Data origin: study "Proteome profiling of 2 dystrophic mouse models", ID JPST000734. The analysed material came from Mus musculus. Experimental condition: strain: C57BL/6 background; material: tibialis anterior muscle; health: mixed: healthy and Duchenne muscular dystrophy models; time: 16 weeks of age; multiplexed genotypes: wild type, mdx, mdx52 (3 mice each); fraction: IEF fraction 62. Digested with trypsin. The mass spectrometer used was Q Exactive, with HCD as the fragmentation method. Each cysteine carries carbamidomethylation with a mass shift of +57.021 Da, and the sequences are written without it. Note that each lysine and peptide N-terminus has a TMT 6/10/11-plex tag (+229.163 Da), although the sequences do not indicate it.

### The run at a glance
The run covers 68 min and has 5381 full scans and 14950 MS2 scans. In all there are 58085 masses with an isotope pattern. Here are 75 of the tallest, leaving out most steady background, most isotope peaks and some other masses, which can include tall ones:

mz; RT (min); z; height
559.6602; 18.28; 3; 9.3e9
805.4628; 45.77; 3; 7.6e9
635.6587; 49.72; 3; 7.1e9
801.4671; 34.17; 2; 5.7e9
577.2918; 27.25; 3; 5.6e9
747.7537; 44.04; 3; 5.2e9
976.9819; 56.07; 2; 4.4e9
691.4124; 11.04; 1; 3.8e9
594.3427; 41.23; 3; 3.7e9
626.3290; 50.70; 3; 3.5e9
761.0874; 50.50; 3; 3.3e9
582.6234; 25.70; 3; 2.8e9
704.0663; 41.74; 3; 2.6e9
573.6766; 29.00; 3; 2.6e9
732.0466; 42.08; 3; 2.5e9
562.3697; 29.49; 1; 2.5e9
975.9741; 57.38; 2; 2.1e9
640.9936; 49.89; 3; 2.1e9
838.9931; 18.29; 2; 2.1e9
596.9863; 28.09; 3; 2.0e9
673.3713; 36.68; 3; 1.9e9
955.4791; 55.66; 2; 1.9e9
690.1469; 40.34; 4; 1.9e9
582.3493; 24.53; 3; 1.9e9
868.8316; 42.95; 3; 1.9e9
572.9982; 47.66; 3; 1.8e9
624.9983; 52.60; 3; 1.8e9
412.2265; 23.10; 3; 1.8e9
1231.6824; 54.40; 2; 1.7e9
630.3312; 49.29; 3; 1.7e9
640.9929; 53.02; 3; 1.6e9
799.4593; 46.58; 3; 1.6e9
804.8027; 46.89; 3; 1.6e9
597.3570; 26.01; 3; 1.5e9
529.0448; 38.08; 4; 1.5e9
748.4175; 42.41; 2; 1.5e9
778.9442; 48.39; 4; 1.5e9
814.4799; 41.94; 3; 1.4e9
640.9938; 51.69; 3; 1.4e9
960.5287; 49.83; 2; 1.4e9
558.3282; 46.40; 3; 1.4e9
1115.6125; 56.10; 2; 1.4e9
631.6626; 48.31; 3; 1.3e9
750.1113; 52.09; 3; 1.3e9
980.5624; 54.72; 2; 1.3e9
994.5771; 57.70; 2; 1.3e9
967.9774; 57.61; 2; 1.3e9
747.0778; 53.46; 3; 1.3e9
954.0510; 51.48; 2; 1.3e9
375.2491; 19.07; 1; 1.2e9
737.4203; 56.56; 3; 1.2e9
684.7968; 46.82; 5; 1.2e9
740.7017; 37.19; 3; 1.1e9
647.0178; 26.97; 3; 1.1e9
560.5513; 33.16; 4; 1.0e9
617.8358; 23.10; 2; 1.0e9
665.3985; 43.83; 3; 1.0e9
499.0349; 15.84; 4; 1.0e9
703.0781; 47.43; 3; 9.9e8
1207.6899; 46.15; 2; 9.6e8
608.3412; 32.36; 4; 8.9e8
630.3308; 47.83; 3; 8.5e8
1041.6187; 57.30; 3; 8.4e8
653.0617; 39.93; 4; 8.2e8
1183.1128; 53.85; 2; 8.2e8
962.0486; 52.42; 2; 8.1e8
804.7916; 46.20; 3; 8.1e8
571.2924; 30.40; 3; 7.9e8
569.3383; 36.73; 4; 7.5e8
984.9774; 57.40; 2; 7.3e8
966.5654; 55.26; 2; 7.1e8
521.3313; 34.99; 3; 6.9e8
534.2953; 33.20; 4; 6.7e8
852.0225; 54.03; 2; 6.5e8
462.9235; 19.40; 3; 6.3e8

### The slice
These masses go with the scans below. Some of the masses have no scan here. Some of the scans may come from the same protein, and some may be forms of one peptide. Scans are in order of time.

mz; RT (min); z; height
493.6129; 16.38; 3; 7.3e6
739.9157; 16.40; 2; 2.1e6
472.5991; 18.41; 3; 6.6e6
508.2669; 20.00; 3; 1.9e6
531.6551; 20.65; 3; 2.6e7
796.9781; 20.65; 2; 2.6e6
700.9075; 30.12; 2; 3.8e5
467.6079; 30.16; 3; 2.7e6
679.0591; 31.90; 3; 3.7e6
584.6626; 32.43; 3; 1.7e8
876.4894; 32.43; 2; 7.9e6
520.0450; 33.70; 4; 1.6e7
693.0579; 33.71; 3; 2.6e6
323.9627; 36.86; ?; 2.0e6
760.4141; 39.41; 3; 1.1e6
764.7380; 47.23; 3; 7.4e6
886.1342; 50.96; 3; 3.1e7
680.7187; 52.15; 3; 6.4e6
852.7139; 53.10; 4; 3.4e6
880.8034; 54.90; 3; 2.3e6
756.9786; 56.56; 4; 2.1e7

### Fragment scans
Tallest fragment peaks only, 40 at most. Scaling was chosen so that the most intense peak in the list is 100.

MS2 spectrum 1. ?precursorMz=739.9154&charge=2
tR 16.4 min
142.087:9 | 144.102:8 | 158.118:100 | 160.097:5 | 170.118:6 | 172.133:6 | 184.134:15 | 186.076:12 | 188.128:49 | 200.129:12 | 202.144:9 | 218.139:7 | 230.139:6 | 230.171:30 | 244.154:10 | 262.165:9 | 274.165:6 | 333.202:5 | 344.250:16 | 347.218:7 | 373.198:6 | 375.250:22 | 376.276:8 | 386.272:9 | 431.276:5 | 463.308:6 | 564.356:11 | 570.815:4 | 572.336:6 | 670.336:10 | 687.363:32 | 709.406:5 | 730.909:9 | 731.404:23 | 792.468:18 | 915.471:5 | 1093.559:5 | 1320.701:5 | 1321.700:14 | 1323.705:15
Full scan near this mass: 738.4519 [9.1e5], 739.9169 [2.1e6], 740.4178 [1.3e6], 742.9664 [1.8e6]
Peptide matches:
#1 RGEDVETSK (high)
Protein: Endothelial differentiation-related factor 1 (Edf1, Q9JMG1)
What each peak is: {"tag ion": 230.171, "y1": 376.276, "b1": 386.272, "y2": 463.308, "y3": 564.356, "b3": 572.336, "b4-NH3": 670.336, "b4": 687.363, "precursor-H2O 2+": 730.909, "precursor-NH3 2+": 731.404, "y5": 792.468, "b6": 915.471, "y8": 1093.559}

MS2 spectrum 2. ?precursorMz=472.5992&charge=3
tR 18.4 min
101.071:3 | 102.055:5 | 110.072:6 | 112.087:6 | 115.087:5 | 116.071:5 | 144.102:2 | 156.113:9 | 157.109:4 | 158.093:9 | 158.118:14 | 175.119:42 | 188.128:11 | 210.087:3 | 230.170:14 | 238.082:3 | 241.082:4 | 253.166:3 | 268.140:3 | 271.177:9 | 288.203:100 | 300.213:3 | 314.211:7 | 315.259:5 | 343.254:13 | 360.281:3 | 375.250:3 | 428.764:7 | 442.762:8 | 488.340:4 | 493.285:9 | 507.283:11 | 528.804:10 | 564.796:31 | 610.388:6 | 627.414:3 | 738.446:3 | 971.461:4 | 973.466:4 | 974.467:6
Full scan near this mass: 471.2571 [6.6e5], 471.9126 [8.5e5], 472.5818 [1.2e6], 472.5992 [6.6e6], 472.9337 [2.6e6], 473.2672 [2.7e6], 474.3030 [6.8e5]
Peptide matches:
#1 LQRQEEDIR (high)
Protein: Threonine--tRNA ligase 2, cytoplasmic (Tars3, Q8BLY2)
What each peak is: {"imm. Q": 101.071, "imm. E": 102.055, "imm. R-NH3": 112.087, "y1-H2O": 157.109, "y1-NH3": 158.093, "y1": 175.119, "tag ion": 230.170, "y2-NH3": 271.177, "y2": 288.203, "b3 2+": 314.211, "a1": 315.259, "b1": 343.254, "b5 2+": 442.762, "b6 2+": 507.283, "b7 2+": 564.796, "b3-NH3": 610.388, "b3": 627.414, "b4-NH3": 738.446}

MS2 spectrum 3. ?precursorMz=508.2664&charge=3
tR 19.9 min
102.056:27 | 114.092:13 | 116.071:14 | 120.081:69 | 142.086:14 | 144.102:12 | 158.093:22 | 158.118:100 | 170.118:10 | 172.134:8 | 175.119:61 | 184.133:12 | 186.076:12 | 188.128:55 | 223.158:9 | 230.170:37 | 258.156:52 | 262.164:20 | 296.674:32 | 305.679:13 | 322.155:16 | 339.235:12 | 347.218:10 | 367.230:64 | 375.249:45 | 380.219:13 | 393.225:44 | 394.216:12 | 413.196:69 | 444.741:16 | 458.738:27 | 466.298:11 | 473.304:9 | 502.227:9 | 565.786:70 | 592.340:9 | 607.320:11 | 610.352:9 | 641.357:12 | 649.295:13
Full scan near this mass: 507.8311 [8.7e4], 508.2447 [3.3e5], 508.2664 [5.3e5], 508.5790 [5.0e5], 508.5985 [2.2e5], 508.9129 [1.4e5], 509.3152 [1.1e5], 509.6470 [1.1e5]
Peptide matches:
#1 RSQGEEVDFAR (high)
Protein: N(G),N(G)-dimethylarginine dimethylaminohydrolase 1 (Ddah1, Q9CWS0)
What each peak is: {"imm. E": 102.056, "imm. F": 120.081, "y1-NH3": 158.093, "y1": 175.119, "tag ion": 230.170, "y3": 393.225, "b5 2+": 394.216, "b6 2+": 458.738, "b2": 473.304, "b8 2+": 565.786, "y5": 607.320, "b4-NH3": 641.357}

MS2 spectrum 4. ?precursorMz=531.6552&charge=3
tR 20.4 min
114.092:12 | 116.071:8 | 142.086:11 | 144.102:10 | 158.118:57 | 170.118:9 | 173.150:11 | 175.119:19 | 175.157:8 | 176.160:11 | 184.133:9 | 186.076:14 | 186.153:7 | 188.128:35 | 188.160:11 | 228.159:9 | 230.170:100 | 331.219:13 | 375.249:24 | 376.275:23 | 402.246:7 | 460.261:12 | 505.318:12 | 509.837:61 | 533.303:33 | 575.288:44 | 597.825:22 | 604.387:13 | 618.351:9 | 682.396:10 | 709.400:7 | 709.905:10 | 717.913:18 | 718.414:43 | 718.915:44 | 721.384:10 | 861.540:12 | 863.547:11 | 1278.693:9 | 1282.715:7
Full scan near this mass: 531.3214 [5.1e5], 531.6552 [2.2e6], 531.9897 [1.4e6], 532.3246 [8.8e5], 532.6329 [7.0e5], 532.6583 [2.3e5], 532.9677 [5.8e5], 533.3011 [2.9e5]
Peptide matches:
#1 TEDGKVEK (high)
Protein: Vacuolar protein sorting-associated protein 26A (Vps26a, P40336)
What each peak is: {"tag ion": 230.170, "b1": 331.219, "y1": 376.275, "b2": 460.261, "y2": 505.318, "y5 2+": 509.837, "b3": 575.288, "y3": 604.387}

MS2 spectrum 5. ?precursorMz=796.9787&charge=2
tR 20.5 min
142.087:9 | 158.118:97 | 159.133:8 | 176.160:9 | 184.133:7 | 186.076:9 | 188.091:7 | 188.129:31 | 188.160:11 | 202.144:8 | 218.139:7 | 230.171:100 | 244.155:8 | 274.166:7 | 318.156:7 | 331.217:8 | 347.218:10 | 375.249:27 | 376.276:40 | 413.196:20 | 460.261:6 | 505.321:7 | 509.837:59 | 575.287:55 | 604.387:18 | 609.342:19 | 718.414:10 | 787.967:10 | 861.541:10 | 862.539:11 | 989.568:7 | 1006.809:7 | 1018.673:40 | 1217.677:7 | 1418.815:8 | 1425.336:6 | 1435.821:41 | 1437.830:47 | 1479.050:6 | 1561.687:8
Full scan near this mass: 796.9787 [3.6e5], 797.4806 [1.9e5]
Same neutral mass as scan 4, in a different charge state and at about the same time. Shared peaks include that scan's b1, b2, b3, y1, y2, y3 and y5 2+.
Peptide matches:
#1 TEDGKVEK (high)
Protein: Vacuolar protein sorting-associated protein 26A (Vps26a, P40336)
What each peak is: {"tag ion": 230.171, "b1": 331.217, "y1": 376.276, "b2": 460.261, "y2": 505.321, "y5 2+": 509.837, "b3": 575.287, "y3": 604.387, "b7 2+": 609.342, "precursor-H2O 2+": 787.967, "b5": 989.568, "y5": 1018.673, "b7": 1217.677}

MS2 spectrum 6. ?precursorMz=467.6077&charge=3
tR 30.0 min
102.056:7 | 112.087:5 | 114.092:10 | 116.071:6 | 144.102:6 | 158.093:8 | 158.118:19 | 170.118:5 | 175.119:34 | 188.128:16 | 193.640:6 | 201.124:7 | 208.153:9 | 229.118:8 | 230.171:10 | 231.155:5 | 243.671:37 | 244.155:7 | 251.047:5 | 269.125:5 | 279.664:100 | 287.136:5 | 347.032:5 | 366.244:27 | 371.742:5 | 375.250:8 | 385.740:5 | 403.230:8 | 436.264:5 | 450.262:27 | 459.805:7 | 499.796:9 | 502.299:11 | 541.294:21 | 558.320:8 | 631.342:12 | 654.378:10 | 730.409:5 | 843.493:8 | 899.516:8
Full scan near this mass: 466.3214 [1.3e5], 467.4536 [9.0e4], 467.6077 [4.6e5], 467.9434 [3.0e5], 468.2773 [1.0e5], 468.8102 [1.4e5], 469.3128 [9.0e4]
Peptide matches:
#1 RGDIVEVVER (high)
Protein: GRB2-related adapter protein (Grap, Q9CX99)
What each peak is: {"imm. E": 102.056, "imm. R-NH3": 112.087, "y1-NH3": 158.093, "y1": 175.119, "b1 2+": 193.640, "internal DI-CO": 201.124, "internal DI": 229.118, "tag ion": 230.171, "b3 2+": 279.664, "y2-NH3": 287.136, "b5 2+": 385.740, "y3": 403.230, "b6 2+": 450.262, "b7 2+": 499.796, "y4": 502.299, "b3-NH3": 541.294, "b3": 558.320, "y5": 631.342, "b4-NH3": 654.378, "y6": 730.409, "y7": 843.493, "b6": 899.516}

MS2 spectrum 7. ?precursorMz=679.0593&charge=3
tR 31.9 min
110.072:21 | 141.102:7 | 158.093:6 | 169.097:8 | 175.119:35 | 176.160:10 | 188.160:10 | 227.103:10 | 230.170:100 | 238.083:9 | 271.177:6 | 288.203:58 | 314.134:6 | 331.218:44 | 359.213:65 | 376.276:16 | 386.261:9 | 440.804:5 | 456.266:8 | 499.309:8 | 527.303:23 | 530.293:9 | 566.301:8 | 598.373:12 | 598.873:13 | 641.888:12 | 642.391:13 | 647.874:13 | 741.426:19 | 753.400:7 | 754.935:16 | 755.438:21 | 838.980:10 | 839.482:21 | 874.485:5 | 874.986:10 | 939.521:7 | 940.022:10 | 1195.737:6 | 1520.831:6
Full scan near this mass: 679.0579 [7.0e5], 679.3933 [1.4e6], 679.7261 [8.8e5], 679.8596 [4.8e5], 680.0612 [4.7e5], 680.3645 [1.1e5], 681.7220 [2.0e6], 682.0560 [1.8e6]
Peptide matches:
#1 EPAPESPKPAGVEIR (high)
Protein: Dihydropyrimidinase-like 3 (Dpysl3, E9PWE8)
What each peak is: {"internal PA-CO": 141.102, "y1-NH3": 158.093, "internal PA": 169.097, "y1": 175.119, "internal PE": 227.103, "tag ion": 230.170, "y2-NH3": 271.177, "y2": 288.203, "internal PES": 314.134, "a1": 331.218, "b1": 359.213, "b2": 456.266, "a3": 499.309, "b3": 527.303, "y9 2+": 598.373, "y9 2+ isotope": 598.873, "y10 2+": 641.888, "y10 2+ isotope": 642.391, "b8 2+": 647.874, "y7": 741.426, "b5": 753.400, "y12 2+": 754.935, "y12 2+ isotope": 755.438, "y14 2+": 838.980, "b13 2+": 874.485, "b13 2+ isotope": 874.986, "y9": 1195.737}

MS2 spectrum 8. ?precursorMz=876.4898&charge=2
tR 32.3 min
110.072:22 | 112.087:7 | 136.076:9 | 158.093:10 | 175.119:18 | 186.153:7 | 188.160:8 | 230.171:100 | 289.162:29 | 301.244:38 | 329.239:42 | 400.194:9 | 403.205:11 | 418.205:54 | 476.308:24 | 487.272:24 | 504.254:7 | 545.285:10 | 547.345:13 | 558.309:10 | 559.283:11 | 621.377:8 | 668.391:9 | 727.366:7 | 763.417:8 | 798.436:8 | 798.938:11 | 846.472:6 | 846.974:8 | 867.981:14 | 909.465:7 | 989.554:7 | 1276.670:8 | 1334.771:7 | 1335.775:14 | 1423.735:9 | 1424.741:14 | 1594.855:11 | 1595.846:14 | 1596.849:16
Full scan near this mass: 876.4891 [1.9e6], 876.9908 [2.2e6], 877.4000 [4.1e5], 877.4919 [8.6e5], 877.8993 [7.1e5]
Peptide matches:
#1 VFASEVKDEGGR (high)
Protein: AMP deaminase 1 (Ampd1, Q3V1D3)
What each peak is: {"imm. R-NH3": 112.087, "y1-NH3": 158.093, "y1": 175.119, "tag ion": 230.171, "y3": 289.162, "a1": 301.244, "b1": 329.239, "y4-H2O": 400.194, "y4": 418.205, "b2": 476.308, "b3": 547.345, "b5": 763.417, "precursor-NH3 2+": 867.981, "y7": 989.554, "y10": 1276.670, "b8": 1334.771, "y11": 1423.735, "y11 isotope": 1424.741}

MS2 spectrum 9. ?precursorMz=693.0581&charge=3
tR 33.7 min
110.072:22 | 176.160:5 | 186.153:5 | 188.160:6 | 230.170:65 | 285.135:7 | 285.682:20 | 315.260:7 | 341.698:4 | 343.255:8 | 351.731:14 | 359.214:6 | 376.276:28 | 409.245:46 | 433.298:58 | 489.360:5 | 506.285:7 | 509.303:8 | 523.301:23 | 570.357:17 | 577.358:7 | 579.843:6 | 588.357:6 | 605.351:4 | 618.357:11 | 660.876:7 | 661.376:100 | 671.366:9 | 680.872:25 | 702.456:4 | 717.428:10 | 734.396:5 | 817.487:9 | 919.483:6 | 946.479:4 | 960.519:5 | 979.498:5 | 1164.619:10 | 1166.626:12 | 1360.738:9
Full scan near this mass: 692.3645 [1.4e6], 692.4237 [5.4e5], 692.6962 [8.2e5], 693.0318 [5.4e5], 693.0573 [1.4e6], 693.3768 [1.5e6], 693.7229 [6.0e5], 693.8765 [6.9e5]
Peptide matches:
#1 KDDVELSDFHGK (high)
Protein: Pyruvate dehydrogenase phosphatase regulatory subunit, mitochondrial (Pdpr, Q7TSQ8)
What each peak is: {"imm. H": 110.072, "tag ion": 230.170, "internal FH": 285.135, "y3 2+": 285.682, "b2 2+": 351.731, "y4 2+": 359.214, "y1": 376.276, "b3 2+": 409.245, "y2": 433.298, "b5 2+": 523.301, "y3": 570.357, "b6 2+": 579.843, "b8 2+": 680.872, "b2": 702.456, "y4": 717.428, "b3": 817.487, "y6": 919.483, "b8": 1360.738}

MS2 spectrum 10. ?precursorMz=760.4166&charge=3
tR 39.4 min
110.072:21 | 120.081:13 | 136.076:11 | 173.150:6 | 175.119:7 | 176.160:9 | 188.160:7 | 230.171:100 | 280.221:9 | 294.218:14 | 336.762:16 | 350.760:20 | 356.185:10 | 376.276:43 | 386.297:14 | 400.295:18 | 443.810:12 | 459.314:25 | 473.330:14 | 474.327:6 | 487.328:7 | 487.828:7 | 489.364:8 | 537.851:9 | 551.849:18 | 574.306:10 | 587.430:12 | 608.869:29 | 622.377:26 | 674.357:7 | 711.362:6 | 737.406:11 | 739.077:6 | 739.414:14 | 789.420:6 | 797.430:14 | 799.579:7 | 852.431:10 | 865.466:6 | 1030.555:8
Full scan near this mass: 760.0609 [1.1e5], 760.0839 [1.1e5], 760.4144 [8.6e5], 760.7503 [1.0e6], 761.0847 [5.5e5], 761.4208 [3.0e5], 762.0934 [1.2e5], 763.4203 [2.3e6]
Peptide matches:
#1 KLVSSENFDDYM[Oxidation]K (fairly high)
Protein: Fatty acid-binding protein, adipocyte (Fabp4, P04117)
What each peak is: {"imm. F": 120.081, "imm. Y": 136.076, "tag ion": 230.171, "b1 2+": 294.218, "b2 2+": 350.760, "y1": 376.276, "b3 2+": 400.295, "b4 2+": 443.810, "y2-CH4SO": 459.314, "b5 2+": 487.328, "b5 2+ isotope": 487.828, "b6 2+": 551.849, "b1": 587.430, "b7 2+": 608.869, "y3-CH4SO": 622.377, "y4-CH4SO": 737.406, "precursor-CH4SO 3+": 739.077, "precursor-CH4SO 3+ isotope": 739.414, "b10 2+": 797.430, "b3": 799.579, "y5-CH4SO": 852.431}

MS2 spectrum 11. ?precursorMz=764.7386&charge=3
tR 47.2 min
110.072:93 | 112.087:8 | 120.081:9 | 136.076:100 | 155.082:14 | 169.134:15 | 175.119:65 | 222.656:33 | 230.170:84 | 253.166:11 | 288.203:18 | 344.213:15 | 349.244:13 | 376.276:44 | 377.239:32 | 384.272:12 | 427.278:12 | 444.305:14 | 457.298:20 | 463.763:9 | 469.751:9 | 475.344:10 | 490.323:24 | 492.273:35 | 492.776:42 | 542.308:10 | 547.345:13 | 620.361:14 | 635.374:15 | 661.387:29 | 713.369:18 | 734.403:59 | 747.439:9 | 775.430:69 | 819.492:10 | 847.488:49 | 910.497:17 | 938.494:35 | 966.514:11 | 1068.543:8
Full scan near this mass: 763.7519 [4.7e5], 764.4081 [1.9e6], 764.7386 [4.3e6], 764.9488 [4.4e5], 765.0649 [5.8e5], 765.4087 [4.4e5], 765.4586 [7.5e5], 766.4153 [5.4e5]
Peptide matches:
#1 FLGNNYLEEGPVGNDIRR (high)
Protein: AMP deaminase 1 (Ampd1, Q3V1D3)
What each peak is: {"imm. R-NH3": 112.087, "imm. F": 120.081, "imm. Y": 136.076, "internal GP": 155.082, "y1": 175.119, "y3 2+": 222.656, "tag ion": 230.170, "a1": 349.244, "b1": 377.239, "y3-NH3": 427.278, "y3": 444.305, "y8 2+": 463.763, "b2": 490.323, "y9 2+": 492.273, "y9 2+ isotope": 492.776, "y4-NH3": 542.308, "b3": 547.345, "b4": 661.387, "y6-NH3": 713.369, "a5": 747.439, "b5": 775.430, "a6": 910.497, "b6": 938.494, "y9-NH3": 966.514}

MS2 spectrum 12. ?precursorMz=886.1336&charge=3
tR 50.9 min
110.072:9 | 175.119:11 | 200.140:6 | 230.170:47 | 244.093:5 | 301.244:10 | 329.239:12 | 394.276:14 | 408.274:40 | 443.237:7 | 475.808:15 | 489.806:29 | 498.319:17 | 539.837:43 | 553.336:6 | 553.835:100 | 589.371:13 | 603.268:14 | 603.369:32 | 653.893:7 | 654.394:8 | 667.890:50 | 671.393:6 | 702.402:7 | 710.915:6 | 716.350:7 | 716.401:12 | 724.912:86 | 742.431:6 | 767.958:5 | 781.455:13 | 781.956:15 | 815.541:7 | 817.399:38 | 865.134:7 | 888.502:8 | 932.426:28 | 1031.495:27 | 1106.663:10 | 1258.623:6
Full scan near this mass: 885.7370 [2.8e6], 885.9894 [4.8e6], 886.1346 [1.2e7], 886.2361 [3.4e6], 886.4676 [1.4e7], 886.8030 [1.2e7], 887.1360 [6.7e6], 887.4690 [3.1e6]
Peptide matches:
#1 VKEYQVENIVDTLCANM[Oxidation]R (high)
Protein: Cullin-associated NEDD8-dissociated protein 2 (Cand2, Q6ZQ73)
What each peak is: {"y1": 175.119, "tag ion": 230.170, "internal EN": 244.093, "a1": 301.244, "b1": 329.239, "b3 2+": 408.274, "y4-CH4SO": 443.237, "b4 2+": 489.806, "b5 2+": 553.835, "y5-CH4SO": 603.268, "b6 2+": 603.369, "b7 2+": 667.890, "y6-CH4SO": 716.350, "b8-NH3 2+": 716.401, "b8 2+": 724.912, "b9 2+": 781.455, "b9 2+ isotope": 781.956, "b3": 815.541, "y7-CH4SO": 817.399, "b11 2+": 888.502, "y8-CH4SO": 932.426, "y9-CH4SO": 1031.495, "b5": 1106.663, "y11-CH4SO": 1258.623}

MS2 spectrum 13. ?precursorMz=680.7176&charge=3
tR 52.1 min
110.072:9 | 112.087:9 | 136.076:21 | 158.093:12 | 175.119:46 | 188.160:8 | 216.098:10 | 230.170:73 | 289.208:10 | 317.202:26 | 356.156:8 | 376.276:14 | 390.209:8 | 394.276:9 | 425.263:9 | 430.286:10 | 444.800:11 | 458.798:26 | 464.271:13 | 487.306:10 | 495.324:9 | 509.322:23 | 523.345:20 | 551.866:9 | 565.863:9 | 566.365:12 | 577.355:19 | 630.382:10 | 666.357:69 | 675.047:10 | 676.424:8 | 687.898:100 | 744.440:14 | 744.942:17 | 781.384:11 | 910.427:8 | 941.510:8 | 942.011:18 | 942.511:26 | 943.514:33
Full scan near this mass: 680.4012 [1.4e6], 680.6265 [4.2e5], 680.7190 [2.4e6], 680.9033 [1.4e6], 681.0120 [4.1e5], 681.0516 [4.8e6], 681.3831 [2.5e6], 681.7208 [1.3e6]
Peptide matches:
#1 SIKETLEDLYSQR (high)
Protein: Xin actin-binding repeat-containing protein 2 (Xirp2, Q4U4S6)
What each peak is: {"imm. R-NH3": 112.087, "imm. Y": 136.076, "y1-NH3": 158.093, "y1": 175.119, "internal SQ": 216.098, "tag ion": 230.170, "a1": 289.208, "b1": 317.202, "y3": 390.209, "b3 2+": 394.276, "b2": 430.286, "b4 2+": 458.798, "internal KE": 487.306, "b5 2+": 509.322, "b6 2+": 565.863, "b6 2+ isotope": 566.365, "b7 2+": 630.382, "y5": 666.357, "precursor-NH3 3+": 675.047, "b8 2+": 687.898, "b9 2+": 744.440, "b9 2+ isotope": 744.942, "y6": 781.384, "y7": 910.427}

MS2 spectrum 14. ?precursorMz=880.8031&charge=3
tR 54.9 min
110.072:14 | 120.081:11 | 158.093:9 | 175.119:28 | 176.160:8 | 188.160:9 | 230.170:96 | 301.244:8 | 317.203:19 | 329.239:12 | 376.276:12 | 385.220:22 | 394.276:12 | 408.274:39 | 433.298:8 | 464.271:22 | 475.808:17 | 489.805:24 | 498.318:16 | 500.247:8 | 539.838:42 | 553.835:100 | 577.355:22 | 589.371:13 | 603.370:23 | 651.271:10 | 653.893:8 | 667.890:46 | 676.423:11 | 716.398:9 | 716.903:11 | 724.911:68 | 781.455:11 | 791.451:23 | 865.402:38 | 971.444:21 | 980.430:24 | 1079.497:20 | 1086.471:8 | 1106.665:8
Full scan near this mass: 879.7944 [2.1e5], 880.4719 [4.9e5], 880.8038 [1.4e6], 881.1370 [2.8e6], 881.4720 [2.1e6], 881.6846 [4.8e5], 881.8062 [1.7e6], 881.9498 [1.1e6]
Compared with scan 12, this peptide measures about 15.99 Da lighter. The peaks in common include that scan's b4 2+, b5, b5 2+, b6 2+, b7 2+, b8 2+, b9 2+ and y1.
Peptide matches:
#1 VKEYQVENIVDTLCANMR (high)
Protein: Cullin-associated NEDD8-dissociated protein 2 (Cand2, Q6ZQ73)
What each peak is: {"y1-NH3": 158.093, "y1": 175.119, "tag ion": 230.170, "a1": 301.244, "b1": 329.239, "b3 2+": 408.274, "b4 2+": 489.805, "b5 2+": 553.835, "b6 2+": 603.370, "y5": 651.271, "b7 2+": 667.890, "b8-NH3 2+": 716.398, "b8-NH3 2+ isotope": 716.903, "b8 2+": 724.911, "b9 2+": 781.455, "y7": 865.402, "y8": 980.430, "y9": 1079.497, "b5": 1106.665}

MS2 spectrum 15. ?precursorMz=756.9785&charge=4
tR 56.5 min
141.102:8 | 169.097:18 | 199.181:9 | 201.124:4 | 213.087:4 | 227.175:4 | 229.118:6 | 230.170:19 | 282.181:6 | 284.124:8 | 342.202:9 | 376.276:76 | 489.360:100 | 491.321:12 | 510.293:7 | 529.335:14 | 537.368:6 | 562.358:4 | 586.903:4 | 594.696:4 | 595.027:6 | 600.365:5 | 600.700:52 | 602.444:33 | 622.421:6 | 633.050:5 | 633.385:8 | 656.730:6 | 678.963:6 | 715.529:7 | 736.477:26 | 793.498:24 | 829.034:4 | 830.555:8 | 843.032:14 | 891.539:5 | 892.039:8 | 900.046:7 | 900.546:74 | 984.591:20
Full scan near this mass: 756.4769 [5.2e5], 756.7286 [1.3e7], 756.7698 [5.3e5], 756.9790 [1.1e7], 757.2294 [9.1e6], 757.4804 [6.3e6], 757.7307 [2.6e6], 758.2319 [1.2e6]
Peptide matches:
#1 KKEVALDNVDPAILDLIIK isolated at M+1 (high)
Protein: Kelch-like protein 41 (Klhl41, A2AUC9)
What each peak is: {"internal PA-CO": 141.102, "internal PA": 169.097, "internal IL-CO": 199.181, "internal EV-CO": 201.124, "internal DP": 213.087, "internal IL": 227.175, "internal EV": 229.118, "tag ion": 230.170, "internal PAI": 282.181, "internal DPA": 284.124, "internal ILD": 342.202, "y1": 376.276, "y2": 489.360, "b7 3+": 491.321, "internal PAILD": 510.293, "b8 3+": 529.335, "b3 2+": 537.368, "b9 3+": 562.358, "b4 2+": 586.903, "b10 3+": 600.700, "y3": 602.444, "b5 2+": 622.421, "b11 3+": 633.050, "b11 3+ isotope": 633.385, "b12 3+": 656.730, "b6 2+": 678.963, "y4": 715.529, "b7 2+": 736.477, "b8 2+": 793.498, "y5": 830.555, "b9 2+": 843.032, "b10-H2O 2+": 891.539, "b10-NH3 2+": 892.039, "b10 2+": 900.546, "b12 2+": 984.591}

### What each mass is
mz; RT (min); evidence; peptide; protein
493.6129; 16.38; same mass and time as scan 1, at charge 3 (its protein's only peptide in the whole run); RGEDVETSK; Edf1 (rests on one peptide)
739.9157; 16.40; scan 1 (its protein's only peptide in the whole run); RGEDVETSK; Edf1 (rests on one peptide)
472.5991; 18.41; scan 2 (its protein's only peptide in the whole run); LQRQEEDIR; Tars3 (rests on one peptide)
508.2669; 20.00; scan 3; RSQGEEVDFAR; Ddah1
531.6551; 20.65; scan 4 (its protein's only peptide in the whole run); TEDGKVEK; Vps26a (rests on one peptide)
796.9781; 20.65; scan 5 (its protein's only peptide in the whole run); TEDGKVEK; Vps26a (rests on one peptide)
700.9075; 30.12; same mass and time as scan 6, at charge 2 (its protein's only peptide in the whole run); RGDIVEVVER; Grap (rests on one peptide)
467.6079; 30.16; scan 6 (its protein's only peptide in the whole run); RGDIVEVVER; Grap (rests on one peptide)
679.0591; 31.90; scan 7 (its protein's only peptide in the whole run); EPAPESPKPAGVEIR; Dpysl3 (rests on one peptide)
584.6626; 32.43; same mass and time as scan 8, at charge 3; VFASEVKDEGGR; Ampd1
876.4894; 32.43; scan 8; VFASEVKDEGGR; Ampd1
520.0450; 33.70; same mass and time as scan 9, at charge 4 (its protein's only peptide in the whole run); KDDVELSDFHGK; Pdpr (rests on one peptide)
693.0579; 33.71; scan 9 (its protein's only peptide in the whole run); KDDVELSDFHGK; Pdpr (rests on one peptide)
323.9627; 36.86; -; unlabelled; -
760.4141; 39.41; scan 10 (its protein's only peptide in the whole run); KLVSSENFDDYM[Oxidation]K; Fabp4 (rests on one peptide)
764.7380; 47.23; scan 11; FLGNNYLEEGPVGNDIRR; Ampd1
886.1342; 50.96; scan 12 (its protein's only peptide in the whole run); VKEYQVENIVDTLCANM[Oxidation]R; Cand2 (rests on one peptide)
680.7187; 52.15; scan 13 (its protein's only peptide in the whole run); SIKETLEDLYSQR; Xirp2 (rests on one peptide)
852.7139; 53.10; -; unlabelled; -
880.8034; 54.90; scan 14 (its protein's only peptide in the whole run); VKEYQVENIVDTLCANMR; Cand2 (rests on one peptide)
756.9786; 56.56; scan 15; KKEVALDNVDPAILDLIIK isolated at M+1; Klhl41

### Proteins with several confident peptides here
- Scans 8 and 11: 2 peptides of AMP deaminase 1 (Ampd1, Q3V1D3). These scans cover residues 24-35 and 698-715 of its 745 residues.